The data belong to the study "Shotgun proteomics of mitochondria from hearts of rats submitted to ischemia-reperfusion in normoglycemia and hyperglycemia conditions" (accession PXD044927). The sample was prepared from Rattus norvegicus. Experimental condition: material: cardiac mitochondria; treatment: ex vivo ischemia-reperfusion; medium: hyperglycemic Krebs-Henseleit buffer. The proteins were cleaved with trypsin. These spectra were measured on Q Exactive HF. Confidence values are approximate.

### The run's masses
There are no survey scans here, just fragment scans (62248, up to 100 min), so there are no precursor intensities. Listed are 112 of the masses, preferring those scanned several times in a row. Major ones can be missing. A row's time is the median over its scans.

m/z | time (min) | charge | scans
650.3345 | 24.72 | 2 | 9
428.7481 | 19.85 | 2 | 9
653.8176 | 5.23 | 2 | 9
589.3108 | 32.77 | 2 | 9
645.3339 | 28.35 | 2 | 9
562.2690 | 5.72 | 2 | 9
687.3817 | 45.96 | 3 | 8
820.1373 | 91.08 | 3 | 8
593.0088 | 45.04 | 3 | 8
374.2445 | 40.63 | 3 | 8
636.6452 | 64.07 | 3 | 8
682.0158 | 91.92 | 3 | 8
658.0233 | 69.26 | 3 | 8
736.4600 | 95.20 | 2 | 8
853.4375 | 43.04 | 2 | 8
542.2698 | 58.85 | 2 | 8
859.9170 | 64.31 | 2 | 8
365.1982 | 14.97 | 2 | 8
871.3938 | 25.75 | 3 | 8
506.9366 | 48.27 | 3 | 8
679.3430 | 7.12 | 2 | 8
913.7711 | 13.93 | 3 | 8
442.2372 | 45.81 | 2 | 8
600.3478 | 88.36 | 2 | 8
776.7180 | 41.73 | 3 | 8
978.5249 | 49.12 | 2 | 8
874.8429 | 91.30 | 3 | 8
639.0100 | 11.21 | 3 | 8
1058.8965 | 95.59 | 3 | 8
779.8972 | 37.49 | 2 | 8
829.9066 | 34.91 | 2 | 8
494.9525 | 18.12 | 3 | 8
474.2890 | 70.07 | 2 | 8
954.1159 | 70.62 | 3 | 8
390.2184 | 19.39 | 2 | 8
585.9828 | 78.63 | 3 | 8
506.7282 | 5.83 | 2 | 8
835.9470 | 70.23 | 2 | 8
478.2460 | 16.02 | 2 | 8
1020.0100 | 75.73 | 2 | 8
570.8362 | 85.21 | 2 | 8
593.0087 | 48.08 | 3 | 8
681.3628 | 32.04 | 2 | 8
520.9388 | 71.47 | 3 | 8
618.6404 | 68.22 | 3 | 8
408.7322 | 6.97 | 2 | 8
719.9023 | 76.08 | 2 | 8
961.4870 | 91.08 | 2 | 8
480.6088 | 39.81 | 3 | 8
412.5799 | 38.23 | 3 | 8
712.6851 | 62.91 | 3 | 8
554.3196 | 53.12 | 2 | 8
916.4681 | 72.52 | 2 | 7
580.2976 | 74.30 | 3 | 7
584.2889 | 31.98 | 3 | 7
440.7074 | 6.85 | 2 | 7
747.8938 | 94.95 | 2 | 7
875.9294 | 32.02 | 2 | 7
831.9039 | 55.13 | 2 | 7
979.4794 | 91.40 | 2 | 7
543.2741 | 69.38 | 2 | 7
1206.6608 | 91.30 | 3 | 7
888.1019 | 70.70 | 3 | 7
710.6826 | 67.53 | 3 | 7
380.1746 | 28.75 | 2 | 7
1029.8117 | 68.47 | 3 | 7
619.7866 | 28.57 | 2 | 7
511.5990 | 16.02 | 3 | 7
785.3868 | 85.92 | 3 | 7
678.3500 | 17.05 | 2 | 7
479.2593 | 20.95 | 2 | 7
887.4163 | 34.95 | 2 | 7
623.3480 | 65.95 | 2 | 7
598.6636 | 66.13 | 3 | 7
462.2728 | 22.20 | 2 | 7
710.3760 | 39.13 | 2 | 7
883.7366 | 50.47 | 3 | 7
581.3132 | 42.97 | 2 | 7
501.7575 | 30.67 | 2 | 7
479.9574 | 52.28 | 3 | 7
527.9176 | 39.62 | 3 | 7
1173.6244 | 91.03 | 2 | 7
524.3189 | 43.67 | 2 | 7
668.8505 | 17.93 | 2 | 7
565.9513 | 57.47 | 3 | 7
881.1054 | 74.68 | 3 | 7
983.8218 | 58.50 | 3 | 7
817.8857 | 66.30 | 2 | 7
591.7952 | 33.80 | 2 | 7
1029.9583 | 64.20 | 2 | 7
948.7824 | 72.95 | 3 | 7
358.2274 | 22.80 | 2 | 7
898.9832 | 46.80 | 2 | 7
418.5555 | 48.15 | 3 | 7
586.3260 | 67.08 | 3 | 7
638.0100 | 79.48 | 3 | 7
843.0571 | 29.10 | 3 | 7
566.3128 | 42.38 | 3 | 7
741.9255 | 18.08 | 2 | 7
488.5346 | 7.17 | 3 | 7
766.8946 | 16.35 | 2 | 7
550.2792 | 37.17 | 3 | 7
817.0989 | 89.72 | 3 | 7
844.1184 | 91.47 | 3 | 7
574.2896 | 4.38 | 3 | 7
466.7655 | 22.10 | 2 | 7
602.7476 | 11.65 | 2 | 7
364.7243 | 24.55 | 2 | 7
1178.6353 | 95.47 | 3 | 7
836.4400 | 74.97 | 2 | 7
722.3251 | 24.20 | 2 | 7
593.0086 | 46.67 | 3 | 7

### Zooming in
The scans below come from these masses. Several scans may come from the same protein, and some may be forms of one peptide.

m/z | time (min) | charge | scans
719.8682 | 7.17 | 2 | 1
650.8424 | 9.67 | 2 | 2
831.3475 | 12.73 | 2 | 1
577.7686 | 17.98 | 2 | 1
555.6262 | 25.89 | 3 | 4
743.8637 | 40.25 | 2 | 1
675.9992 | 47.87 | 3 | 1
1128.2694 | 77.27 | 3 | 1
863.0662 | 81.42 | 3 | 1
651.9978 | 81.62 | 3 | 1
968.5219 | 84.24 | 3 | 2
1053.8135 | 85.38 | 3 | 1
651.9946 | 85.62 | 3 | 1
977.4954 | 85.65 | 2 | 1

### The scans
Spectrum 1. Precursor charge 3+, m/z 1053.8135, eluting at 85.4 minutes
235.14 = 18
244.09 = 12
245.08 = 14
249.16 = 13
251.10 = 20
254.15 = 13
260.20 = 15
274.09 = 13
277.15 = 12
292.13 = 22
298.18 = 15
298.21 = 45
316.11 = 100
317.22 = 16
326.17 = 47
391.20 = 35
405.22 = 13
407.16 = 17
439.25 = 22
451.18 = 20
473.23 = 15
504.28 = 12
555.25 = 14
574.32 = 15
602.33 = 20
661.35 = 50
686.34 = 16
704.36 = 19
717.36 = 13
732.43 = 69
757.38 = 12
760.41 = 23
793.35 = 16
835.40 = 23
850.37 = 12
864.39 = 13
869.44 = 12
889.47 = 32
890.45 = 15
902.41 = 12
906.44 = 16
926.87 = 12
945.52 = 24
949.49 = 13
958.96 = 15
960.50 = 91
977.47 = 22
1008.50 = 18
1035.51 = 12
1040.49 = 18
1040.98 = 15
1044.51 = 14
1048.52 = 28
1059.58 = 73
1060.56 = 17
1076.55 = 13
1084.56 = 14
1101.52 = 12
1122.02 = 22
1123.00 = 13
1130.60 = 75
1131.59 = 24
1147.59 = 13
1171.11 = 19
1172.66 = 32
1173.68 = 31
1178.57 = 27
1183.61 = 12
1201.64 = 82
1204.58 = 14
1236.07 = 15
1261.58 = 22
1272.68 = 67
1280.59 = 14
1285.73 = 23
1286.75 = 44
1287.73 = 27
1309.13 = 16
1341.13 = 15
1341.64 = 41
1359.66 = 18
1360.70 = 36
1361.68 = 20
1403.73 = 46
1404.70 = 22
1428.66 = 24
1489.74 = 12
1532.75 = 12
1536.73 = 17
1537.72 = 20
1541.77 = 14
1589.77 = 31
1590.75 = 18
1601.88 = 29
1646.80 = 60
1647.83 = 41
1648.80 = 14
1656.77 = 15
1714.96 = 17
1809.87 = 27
Top candidate: AEDYPIDLYYLM[Oxidation]DLSYSMKDDLENVK, probability 90%
From: Integrin beta-1 (Itgb1, P49134)
Marked peaks: 316.11 = b3, 960.50 = y8, 1341.64 = y11, 1178.57 = y10, 1428.66 = y12, 1122.02 = y18 2+, 1040.49 = y17 2+, 1309.13 = y22-CH4SO 2+, 958.96 = y16 2+, 1656.77 = y14, 1341.13 = y22 2+, 1236.07 = y20 2+, 1541.77 = y13, 717.36 = y6, 902.41 = y15 2+
Further peaks fit a co-eluting peptide: ALIYGGEMAAAVAEVSEQLGK, 2+, precursor 1054.05. Ions: 298.21 = b3, 317.22 = y3, 574.32 = y5, 661.35 = y6, 704.36 = b7, 835.40 = b8, 889.47 = y8, 906.44 = b9, 977.47 = b10, 1048.52 = b11, 1130.60 = y11, 1147.59 = b12, 1201.64 = y12, 1272.68 = y13, 1589.77 = y16, 1646.80 = y17, 1809.87 = y18

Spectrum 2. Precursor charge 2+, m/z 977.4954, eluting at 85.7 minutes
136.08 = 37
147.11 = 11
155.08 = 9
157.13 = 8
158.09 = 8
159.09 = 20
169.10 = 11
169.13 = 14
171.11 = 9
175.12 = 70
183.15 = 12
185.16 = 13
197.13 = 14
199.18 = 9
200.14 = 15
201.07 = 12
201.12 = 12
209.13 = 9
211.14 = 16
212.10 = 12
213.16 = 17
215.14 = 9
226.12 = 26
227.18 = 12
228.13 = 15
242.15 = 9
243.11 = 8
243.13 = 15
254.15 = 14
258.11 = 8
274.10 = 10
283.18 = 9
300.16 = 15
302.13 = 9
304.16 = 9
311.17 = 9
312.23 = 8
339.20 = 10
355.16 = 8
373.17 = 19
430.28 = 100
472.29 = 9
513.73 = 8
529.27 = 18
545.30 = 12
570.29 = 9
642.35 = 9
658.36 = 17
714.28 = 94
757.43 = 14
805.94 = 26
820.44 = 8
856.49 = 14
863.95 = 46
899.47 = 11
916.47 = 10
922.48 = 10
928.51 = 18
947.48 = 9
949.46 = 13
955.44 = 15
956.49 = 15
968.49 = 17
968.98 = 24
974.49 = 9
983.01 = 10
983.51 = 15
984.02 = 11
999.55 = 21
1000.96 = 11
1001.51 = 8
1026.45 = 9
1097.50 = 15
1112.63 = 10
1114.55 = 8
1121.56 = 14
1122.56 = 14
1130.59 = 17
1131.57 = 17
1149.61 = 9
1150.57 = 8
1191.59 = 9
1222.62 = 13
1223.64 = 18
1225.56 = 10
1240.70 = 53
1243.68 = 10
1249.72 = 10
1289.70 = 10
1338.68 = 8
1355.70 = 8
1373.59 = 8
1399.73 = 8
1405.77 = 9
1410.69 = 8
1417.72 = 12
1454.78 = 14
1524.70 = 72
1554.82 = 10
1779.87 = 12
Top candidate: C[Nethylmaleimide]DRVDQLAAQLADLAAR, probability 99%
From: Vinculin (Vcl, P85972)
Marked peaks: 430.28 = y4, 714.28 = b5, 1524.70 = b13, 175.12 = y1, 1240.70 = y12, 805.94 = y15 2+, 968.98 = p-NH3 2+, 999.55 = y10, 928.51 = y9, 968.49 = p-H2O 2+, 1097.50 = b9, 955.44 = b7, 1454.78 = y14, 545.30 = y5, 201.07 = a1, 1779.87 = b16, 1112.63 = y11, 1225.56 = b10, 1026.45 = b8, 1355.70 = y13, 513.73 = b8 2+, 1338.68 = y13-NH3, 158.09 = y1-NH3

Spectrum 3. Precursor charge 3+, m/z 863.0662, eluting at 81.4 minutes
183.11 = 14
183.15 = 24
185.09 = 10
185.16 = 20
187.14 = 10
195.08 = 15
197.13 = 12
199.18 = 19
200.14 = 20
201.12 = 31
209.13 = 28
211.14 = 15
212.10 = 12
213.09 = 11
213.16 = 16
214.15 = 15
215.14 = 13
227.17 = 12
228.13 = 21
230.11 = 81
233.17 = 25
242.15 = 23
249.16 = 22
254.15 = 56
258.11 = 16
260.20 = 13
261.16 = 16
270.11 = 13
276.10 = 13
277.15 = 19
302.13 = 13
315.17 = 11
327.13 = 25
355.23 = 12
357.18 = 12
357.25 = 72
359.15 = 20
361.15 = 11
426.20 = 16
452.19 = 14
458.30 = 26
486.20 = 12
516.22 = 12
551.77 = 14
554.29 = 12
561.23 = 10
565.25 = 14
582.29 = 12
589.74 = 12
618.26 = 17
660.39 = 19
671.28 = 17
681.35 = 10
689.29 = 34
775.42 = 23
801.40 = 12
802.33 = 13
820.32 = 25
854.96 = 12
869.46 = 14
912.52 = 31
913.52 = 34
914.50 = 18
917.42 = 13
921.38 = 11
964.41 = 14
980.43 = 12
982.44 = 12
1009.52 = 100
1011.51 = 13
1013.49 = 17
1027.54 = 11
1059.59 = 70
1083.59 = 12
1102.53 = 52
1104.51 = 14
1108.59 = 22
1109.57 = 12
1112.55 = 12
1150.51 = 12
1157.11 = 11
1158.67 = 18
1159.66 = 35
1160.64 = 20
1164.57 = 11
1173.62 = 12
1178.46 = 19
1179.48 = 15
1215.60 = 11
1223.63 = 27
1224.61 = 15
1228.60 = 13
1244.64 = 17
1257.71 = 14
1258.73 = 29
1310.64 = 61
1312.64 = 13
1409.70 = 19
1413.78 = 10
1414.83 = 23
Top candidate: TQMQEAMTQEVSDVFSDTTTPIK, probability 99%
From: Vinculin (Vcl, P85972)
Marked peaks: 1009.52 = y9, 230.11 = b2, 357.25 = y3, 1310.64 = y12, 689.29 = b6, 1223.63 = y11, 458.30 = y4, 820.32 = b7, 775.42 = y7, 1108.59 = y10, 660.39 = y6, 1178.46 = b10, 1409.70 = y13, 671.28 = b6-H2O, 618.26 = b5, 802.33 = b7-H2O, 260.20 = y2, 302.13 = internal-VSD, 212.10 = b2-H2O, 357.18 = internal-QEV, 921.38 = b8, 361.15 = b3, 213.09 = b2-NH3

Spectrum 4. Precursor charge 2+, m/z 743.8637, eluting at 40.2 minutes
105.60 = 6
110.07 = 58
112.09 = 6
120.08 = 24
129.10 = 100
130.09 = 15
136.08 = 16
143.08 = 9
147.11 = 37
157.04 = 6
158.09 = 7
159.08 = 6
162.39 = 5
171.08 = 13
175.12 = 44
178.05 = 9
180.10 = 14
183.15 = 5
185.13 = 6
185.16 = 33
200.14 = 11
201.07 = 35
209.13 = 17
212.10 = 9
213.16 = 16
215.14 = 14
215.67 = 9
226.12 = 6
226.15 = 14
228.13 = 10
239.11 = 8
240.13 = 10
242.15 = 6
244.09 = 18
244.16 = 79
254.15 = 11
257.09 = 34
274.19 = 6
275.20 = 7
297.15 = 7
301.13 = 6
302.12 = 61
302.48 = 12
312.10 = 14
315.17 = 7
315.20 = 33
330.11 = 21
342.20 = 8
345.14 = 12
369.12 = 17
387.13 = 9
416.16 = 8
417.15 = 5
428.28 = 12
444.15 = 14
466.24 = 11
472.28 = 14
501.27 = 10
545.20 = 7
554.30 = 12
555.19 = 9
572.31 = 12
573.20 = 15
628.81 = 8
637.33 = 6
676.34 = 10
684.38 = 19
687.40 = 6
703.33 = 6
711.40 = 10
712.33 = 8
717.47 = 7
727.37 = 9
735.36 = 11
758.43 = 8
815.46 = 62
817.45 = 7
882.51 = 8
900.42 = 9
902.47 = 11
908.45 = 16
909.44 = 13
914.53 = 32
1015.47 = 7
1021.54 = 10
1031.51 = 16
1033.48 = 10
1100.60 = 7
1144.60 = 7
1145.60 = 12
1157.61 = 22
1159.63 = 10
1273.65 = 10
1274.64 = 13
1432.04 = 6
Top candidate: C[Nethylmaleimide]TGGEVGATSALAPK, probability 99%
From: Large ribosomal subunit protein uL11 (Rpl12, P23358)
Marked peaks: 129.10 = y1-H2O, 244.16 = y2, 815.46 = y9, 302.12 = a2, 147.11 = y1, 201.07 = a1, 315.20 = y3, 914.53 = y10, 1157.61 = y13, 330.11 = b2, 244.09 = internal-GGE, 369.12 = b3-H2O, 130.09 = y1-NH3, 573.20 = b5, 312.10 = b2-H2O, 226.15 = y2-H2O, 444.15 = b4, 428.28 = y4, 345.14 = internal-TGGE, 735.36 = p-NH3 2+, 228.13 = internal-VGA, 555.19 = b5-H2O, 387.13 = b3, 416.16 = a4, 758.43 = y8, 1100.60 = y12, 545.20 = a5, 687.40 = y7

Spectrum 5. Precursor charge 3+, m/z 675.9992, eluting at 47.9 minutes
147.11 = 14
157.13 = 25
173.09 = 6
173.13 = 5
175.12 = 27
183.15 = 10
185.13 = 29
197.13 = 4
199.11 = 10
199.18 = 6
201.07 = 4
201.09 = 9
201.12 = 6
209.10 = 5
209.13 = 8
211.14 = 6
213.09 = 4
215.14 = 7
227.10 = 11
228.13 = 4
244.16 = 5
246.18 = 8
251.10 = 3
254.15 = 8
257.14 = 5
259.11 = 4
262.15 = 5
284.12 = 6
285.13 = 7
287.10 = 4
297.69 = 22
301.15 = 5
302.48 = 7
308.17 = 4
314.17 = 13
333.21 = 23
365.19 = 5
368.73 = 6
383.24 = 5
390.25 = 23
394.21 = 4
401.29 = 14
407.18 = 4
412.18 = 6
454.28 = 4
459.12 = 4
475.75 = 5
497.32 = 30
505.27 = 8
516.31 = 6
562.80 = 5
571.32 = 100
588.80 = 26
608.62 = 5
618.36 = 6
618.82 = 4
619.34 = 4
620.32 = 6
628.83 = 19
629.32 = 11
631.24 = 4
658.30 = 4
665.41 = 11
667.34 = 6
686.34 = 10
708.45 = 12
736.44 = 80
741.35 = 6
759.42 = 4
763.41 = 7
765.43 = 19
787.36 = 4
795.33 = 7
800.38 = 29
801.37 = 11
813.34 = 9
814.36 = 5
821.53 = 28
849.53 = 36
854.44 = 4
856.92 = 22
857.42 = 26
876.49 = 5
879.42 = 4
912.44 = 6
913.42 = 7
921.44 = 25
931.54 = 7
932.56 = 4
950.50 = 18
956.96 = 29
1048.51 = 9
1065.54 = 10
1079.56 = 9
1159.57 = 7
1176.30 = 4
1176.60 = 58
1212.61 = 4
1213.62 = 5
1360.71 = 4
Top candidate: IAELC[Nethylmaleimide]DDPKERDDILR, probability 99%
From: Vinculin (Vcl, P85972)
Marked peaks: 571.32 = y9 2+, 956.96 = y15 2+, 185.13 = b2, 800.38 = y12 2+, 175.12 = y1, 857.42 = y13 2+ 13C, 157.13 = a2, 921.44 = y14 2+, 856.92 = y13 2+, 628.83 = y10 2+, 401.29 = y3, 314.17 = b3, 686.34 = y11 2+, 912.44 = y14-H2O 2+, 741.35 = internal-PKERDD, 620.32 = y10-NH3 2+, 516.31 = y4, 562.80 = y9-NH3 2+, 459.12 = internal-C[Nethylmaleimide]DD

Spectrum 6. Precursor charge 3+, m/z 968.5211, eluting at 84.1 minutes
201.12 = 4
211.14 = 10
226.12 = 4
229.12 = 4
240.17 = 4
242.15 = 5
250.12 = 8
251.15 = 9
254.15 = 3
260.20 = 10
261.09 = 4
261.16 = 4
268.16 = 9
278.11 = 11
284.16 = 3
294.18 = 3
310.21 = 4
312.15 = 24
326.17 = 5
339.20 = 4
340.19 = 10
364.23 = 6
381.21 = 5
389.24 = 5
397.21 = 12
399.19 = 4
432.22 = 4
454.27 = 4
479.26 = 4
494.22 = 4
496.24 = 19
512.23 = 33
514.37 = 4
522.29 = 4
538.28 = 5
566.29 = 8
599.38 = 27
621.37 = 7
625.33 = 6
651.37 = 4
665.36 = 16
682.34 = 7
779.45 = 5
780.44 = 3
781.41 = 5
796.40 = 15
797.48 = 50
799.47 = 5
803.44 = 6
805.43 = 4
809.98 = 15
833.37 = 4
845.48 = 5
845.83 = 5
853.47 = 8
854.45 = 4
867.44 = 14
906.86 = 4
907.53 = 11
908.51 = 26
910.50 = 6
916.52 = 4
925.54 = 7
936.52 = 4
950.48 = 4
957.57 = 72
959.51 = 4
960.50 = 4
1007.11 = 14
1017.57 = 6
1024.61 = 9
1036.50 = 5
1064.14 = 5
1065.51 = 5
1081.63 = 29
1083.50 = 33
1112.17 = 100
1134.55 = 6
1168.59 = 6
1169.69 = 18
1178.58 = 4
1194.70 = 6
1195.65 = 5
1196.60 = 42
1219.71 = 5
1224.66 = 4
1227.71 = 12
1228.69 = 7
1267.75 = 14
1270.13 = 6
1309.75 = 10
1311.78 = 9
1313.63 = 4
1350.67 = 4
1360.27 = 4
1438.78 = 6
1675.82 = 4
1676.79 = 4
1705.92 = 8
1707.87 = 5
Top candidate: no reliable match
Part of the spectrum fits: IHISDVMATDLPGLEDLGVQPTPLELK, 3+, precursor 967.85. Ions: 251.15 = b2, 260.20 = y2, 364.23 = b3, 389.24 = y3, 566.29 = b5, 599.38 = y5, 665.36 = b6, 796.40 = b7, 797.48 = y7, 867.44 = b8, 925.54 = y8, 1024.61 = y9, 1081.63 = y10, 1194.70 = y11, 1196.60 = b11, 1350.67 = b13, 1438.78 = y13

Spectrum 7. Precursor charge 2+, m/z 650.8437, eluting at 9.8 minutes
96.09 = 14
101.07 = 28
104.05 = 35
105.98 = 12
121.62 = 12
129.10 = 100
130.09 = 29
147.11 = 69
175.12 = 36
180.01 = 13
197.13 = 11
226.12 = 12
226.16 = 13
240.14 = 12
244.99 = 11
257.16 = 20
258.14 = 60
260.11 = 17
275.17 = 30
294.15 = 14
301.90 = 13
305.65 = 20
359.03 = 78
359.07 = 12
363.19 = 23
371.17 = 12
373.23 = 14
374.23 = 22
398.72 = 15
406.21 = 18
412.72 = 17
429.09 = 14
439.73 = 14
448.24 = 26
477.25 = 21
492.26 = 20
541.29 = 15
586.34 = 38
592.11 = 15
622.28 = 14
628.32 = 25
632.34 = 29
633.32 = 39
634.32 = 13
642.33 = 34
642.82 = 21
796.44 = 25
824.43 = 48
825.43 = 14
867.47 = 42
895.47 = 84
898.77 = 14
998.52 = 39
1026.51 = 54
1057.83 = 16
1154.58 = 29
Top candidate: ARGQGASPVAMQK, probability 99%
From: Vinculin (Vcl, P85972)
Marked peaks: 129.10 = y1-H2O, 895.47 = b10, 147.11 = y1, 258.14 = y2-NH3, 1026.51 = b11, 824.43 = b9, 867.47 = a10, 998.52 = a11, 104.05 = immonium M, 642.33 = p-NH3 2+, 275.17 = y2, 130.09 = y1-NH3, 1154.58 = b12, 101.07 = immonium Q, 448.24 = b10 2+, 628.32 = b7, 796.44 = a9, 363.19 = b8 2+, 477.25 = y4, 257.16 = y2-H2O, 305.65 = b7-H2O 2+, 406.21 = y3, 260.11 = internal-MQ, 412.72 = b9 2+, 541.29 = b6, 439.73 = b10-NH3 2+, 197.13 = internal-PV

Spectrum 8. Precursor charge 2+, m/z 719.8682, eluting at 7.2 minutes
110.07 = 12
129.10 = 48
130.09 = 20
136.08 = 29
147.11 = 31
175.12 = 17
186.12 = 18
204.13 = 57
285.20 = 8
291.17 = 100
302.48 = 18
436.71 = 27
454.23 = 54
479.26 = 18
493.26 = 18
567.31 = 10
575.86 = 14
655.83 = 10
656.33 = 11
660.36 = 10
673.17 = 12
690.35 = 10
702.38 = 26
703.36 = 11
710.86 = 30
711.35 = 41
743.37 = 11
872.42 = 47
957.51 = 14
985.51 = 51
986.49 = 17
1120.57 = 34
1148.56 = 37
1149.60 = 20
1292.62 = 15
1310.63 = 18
Top candidate: KRENTNEIYSGK, probability 99%
From: Integrin beta-1 (Itgb1, P49134)
Marked peaks: 291.17 = y3, 204.13 = y2, 454.23 = y4, 985.51 = b8, 129.10 = y1-H2O, 872.42 = b7, 711.35 = p-NH3 2+, 1148.56 = b9, 1120.57 = a9, 147.11 = y1, 710.86 = p-H2O 2+, 136.08 = immonium Y, 436.71 = b7 2+, 130.09 = y1-NH3, 186.12 = y2-H2O, 493.26 = b8 2+, 1310.63 = y11, 1292.62 = b11, 957.51 = a8, 743.37 = b6, 656.33 = y11 2+ 13C, 567.31 = y5, 655.83 = y11 2+

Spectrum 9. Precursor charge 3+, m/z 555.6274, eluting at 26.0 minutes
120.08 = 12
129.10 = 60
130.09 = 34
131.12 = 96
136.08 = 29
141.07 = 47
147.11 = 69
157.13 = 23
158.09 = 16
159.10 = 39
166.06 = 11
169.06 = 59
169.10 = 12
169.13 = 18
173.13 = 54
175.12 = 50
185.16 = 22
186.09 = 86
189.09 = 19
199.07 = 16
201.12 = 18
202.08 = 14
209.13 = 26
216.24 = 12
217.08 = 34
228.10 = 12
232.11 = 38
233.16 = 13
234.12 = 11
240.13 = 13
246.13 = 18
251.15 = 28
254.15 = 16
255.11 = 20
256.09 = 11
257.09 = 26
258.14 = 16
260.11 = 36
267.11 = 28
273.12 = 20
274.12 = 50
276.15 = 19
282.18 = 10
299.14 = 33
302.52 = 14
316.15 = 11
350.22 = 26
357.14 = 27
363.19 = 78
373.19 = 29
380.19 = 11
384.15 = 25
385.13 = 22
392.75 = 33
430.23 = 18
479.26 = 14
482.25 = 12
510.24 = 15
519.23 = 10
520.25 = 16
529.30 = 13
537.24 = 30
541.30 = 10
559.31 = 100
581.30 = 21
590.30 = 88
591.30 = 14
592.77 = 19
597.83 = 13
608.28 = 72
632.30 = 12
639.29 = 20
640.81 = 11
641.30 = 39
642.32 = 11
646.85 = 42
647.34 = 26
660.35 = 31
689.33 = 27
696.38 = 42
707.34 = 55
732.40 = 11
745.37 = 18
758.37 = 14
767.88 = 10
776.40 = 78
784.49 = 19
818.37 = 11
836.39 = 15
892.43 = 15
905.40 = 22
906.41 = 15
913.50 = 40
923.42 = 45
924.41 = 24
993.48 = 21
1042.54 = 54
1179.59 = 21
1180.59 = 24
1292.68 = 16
Top candidate: no peptide assigned

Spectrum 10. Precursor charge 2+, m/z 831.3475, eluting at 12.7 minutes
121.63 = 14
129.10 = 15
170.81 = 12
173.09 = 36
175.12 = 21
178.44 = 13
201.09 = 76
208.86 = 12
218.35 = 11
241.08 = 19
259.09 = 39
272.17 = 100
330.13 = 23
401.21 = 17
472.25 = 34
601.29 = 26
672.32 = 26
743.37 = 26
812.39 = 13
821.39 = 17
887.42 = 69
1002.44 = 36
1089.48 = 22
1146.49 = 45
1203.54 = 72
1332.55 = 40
Top candidate: AEEEGGSDGSAAEAEPR, probability 99%
From: Eukaryotic translation initiation factor 3 subunit B (Eif3b, Q4G061)
Marked peaks: 272.17 = y2, 201.09 = b2, 1203.54 = y13, 887.42 = y9, 1146.49 = y12, 1332.55 = y14, 259.09 = internal-EE, 1002.44 = y10, 173.09 = a2, 472.25 = y4, 672.32 = y6, 601.29 = y5, 743.37 = y7, 330.13 = b3, 1089.48 = y11, 175.12 = y1, 241.08 = internal-EE-H2O, 401.21 = y3, 812.39 = y8-H2O

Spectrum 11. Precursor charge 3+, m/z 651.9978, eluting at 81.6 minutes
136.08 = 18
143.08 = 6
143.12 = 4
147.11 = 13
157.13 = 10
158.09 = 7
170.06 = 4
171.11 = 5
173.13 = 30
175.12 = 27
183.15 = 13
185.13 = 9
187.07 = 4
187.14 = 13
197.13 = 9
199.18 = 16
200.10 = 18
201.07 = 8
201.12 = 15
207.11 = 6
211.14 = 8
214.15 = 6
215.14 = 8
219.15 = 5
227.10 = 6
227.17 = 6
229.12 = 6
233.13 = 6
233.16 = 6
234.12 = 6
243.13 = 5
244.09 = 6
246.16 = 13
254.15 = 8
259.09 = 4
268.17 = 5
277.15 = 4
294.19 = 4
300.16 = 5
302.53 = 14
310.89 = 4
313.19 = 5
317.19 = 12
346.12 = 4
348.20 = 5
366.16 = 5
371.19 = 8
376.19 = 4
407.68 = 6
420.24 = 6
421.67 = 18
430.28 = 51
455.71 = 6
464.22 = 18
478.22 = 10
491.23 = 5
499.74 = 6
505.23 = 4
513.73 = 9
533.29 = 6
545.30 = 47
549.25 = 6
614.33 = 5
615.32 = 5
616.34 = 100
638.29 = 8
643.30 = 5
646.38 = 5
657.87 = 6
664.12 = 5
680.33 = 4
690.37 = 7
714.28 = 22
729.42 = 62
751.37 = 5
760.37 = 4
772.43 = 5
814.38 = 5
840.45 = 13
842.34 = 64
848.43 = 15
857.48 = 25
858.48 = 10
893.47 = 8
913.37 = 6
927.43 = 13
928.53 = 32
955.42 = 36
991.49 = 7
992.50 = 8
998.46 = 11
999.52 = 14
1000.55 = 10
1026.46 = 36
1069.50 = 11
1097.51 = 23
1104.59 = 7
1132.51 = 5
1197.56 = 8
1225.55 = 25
Same neutral mass as scan 2, in a different charge state, but 4 min earlier. Shared peaks include scan 2's b8, b8 2+, b9, b10, y1, y4, y5 and y9.
Top candidate: C[Nethylmaleimide]DRVDQLAAQLADLAAR, probability 99%
From: Vinculin (Vcl, P85972)
Marked peaks: 616.34 = y6, 842.34 = b6, 729.42 = y7, 430.28 = y4, 545.30 = y5, 1026.46 = b8, 955.42 = b7, 928.53 = y9, 175.12 = y1, 1225.55 = b10, 857.48 = y8, 1097.51 = b9, 714.28 = b5, 200.10 = internal-AQ, 421.67 = b6 2+, 201.12 = internal-DL-CO, 246.16 = y2, 927.43 = a7, 840.45 = y8-NH3, 317.19 = y3, 1069.50 = a9, 157.13 = internal-LA-CO, 478.22 = b7 2+, 185.13 = internal-LA, 513.73 = b8 2+, 1197.56 = a10, 371.19 = internal-ADLA, 201.07 = a1, 158.09 = y1-NH3, 229.12 = internal-DL, 143.08 = internal-AA, 420.24 = y8-H2O 2+, 244.09 = internal-DQ, 549.25 = b9 2+, 313.19 = internal-QLA, 300.16 = y6-NH3 2+, 505.23 = b8-NH3 2+, 187.07 = internal-AD

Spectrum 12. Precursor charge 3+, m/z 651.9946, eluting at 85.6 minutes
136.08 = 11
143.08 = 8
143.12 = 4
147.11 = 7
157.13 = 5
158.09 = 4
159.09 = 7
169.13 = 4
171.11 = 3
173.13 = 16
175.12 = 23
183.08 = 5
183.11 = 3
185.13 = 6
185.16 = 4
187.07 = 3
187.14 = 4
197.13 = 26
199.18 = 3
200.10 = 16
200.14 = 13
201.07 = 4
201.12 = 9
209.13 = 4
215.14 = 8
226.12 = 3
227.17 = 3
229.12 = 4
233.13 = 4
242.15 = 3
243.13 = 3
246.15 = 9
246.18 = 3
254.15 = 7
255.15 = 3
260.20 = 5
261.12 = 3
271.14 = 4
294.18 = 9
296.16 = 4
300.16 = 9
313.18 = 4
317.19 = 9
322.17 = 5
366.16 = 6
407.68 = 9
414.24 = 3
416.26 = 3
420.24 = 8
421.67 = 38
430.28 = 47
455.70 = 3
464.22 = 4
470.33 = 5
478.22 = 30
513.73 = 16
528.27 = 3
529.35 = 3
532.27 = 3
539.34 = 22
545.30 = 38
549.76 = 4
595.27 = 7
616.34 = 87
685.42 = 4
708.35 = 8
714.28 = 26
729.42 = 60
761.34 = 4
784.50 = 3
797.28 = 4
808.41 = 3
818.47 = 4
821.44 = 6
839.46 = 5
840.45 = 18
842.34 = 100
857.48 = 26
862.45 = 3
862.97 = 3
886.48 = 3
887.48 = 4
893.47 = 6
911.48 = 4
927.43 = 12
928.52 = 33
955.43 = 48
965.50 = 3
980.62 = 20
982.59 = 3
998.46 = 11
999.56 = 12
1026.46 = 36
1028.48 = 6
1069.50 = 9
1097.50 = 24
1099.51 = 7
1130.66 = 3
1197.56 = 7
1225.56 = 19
Same precursor as scan 11, but 4 min later. The peaks in common include scan 11's y2, y3, y4, y5, y6, y7, y8 and y9.
Top candidate: C[Nethylmaleimide]DRVDQLAAQLADLAAR, probability 90%
From: Vinculin (Vcl, P85972)
Marked peaks: 842.34 = b6, 616.34 = y6, 729.42 = y7, 955.43 = b7, 430.28 = y4, 545.30 = y5, 421.67 = b6 2+, 1026.46 = b8, 928.52 = y9, 478.22 = b7 2+, 714.28 = b5, 857.48 = y8, 1097.50 = b9, 175.12 = y1, 1225.56 = b10, 840.45 = y8-NH3, 200.10 = internal-AQ, 513.73 = b8 2+, 999.56 = y10, 927.43 = a7, 998.46 = a8, 317.19 = y3, 246.15 = y2, 1069.50 = a9, 300.16 = y6-NH3 2+, 201.12 = internal-DL-CO, 420.24 = y8-H2O 2+, 143.08 = internal-AA, 1197.56 = a10, 185.13 = internal-LA, 157.13 = internal-LA-CO, 313.18 = internal-QLA, 201.07 = a1, 229.12 = internal-DL, 271.14 = internal-AAQ, 158.09 = y1-NH3, 911.48 = y9-NH3, 242.15 = internal-QL, 528.27 = y5-NH3, 187.07 = internal-AD

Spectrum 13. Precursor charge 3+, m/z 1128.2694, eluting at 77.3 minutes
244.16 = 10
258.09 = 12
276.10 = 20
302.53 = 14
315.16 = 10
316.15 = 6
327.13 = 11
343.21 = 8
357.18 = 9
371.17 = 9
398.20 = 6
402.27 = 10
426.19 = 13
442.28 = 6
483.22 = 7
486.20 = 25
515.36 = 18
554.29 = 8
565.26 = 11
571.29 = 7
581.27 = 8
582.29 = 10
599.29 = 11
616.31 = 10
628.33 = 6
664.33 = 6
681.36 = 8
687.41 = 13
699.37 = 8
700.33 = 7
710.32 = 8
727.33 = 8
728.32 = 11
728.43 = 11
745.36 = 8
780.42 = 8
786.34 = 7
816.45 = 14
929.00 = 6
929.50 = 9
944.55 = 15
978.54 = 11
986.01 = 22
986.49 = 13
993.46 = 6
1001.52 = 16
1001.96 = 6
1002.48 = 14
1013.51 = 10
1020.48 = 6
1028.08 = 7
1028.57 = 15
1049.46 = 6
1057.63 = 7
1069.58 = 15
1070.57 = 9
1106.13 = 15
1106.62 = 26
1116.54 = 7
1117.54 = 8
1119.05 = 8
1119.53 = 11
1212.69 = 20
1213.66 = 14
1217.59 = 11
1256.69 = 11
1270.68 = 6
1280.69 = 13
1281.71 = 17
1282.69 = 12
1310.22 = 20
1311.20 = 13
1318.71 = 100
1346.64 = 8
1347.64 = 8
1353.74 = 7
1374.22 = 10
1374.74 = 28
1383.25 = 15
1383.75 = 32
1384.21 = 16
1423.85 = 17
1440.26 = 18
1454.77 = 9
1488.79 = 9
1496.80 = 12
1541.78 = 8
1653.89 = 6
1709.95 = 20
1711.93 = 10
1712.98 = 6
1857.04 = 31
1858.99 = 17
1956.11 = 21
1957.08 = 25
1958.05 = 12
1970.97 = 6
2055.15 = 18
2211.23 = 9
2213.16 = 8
Top candidate: unassigned

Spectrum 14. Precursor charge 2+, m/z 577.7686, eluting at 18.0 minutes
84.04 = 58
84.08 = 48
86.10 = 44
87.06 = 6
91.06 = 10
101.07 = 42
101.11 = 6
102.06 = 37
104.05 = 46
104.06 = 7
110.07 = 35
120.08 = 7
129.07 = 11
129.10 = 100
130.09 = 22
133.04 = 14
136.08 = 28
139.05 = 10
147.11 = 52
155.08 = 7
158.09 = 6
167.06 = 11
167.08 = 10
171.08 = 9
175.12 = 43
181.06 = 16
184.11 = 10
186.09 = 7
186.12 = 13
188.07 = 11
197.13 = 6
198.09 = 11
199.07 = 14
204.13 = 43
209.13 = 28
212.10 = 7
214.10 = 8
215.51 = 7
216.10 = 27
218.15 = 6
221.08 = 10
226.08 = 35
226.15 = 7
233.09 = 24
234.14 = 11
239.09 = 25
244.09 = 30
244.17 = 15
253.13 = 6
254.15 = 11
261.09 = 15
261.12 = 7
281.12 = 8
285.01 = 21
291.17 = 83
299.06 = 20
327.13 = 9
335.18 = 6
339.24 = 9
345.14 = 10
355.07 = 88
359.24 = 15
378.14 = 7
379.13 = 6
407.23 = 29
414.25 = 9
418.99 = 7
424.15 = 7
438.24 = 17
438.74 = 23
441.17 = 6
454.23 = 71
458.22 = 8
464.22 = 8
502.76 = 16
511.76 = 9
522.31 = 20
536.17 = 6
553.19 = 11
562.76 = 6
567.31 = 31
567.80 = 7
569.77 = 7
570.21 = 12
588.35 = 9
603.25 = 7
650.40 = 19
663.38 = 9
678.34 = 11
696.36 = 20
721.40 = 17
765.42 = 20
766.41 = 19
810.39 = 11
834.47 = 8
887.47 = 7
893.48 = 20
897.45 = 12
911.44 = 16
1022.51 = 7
Compared with scan 8, this peptide measures about 284.20 Da lighter. Shared peaks include that scan's y1, y2, y3, y4 and y5.
Top candidate: ENTNEIYSGK, probability 99%
From: Integrin beta-1 (Itgb1, P49134)
Marked peaks: 129.10 = y1-H2O, 291.17 = y3, 454.23 = y4, 84.04 = immonium E-H2O, 147.11 = y1, 84.08 = immonium K-NH3, 86.10 = immonium L/I, 204.13 = y2, 102.06 = a1, 226.08 = b2-H2O, 567.31 = y5, 244.09 = b2, 136.08 = immonium Y, 216.10 = a2, 130.09 = y1-NH3, 696.36 = y6, 911.44 = y8, 186.12 = y2-H2O, 570.21 = b5-H2O, 678.34 = y6-H2O, 810.39 = y7, 345.14 = b3, 327.13 = b3-H2O, 458.22 = internal-TNEI, 87.06 = immonium N, 101.11 = immonium K, 441.17 = b4-H2O
Further peaks fit a co-eluting peptide: MEQDKYALR, 2+, precursor 577.29. Ions: 175.12 = y1, 261.09 = b2, 359.24 = y3, 522.31 = y4, 765.42 = y6, 893.48 = y7

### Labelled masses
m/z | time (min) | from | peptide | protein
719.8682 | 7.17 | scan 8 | KRENTNEIYSGK | Itgb1
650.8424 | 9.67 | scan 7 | ARGQGASPVAMQK | Vcl
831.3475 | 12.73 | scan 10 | AEEEGGSDGSAAEAEPR | Eif3b
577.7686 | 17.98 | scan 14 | ENTNEIYSGK | Itgb1
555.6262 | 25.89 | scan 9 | unknown | -
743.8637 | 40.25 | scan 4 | C[Nethylmaleimide]TGGEVGATSALAPK | Rpl12
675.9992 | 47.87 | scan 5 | IAELC[Nethylmaleimide]DDPKERDDILR | Vcl
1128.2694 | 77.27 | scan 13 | unknown | -
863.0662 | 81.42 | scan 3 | TQMQEAMTQEVSDVFSDTTTPIK | Vcl
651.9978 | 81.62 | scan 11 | C[Nethylmaleimide]DRVDQLAAQLADLAAR | Vcl
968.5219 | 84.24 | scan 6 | unknown | -
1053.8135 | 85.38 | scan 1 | AEDYPIDLYYLM[Oxidation]DLSYSMKDDLENVK | Itgb1
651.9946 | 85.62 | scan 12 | C[Nethylmaleimide]DRVDQLAAQLADLAAR | Vcl
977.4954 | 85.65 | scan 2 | C[Nethylmaleimide]DRVDQLAAQLADLAAR | Vcl

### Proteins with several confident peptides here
- Scans 1, 8 and 14: 3 peptides of Integrin beta-1 (Itgb1, P49134). These scans cover residues 138-163 and 541-552 of its 799 residues.
- Scans 2, 3, 5, 7, 11 and 12: 4 peptides of Vinculin (Vcl, P85972). These scans cover residues 340-352, 418-433, 545-561 and 585-607 of its 1066 residues.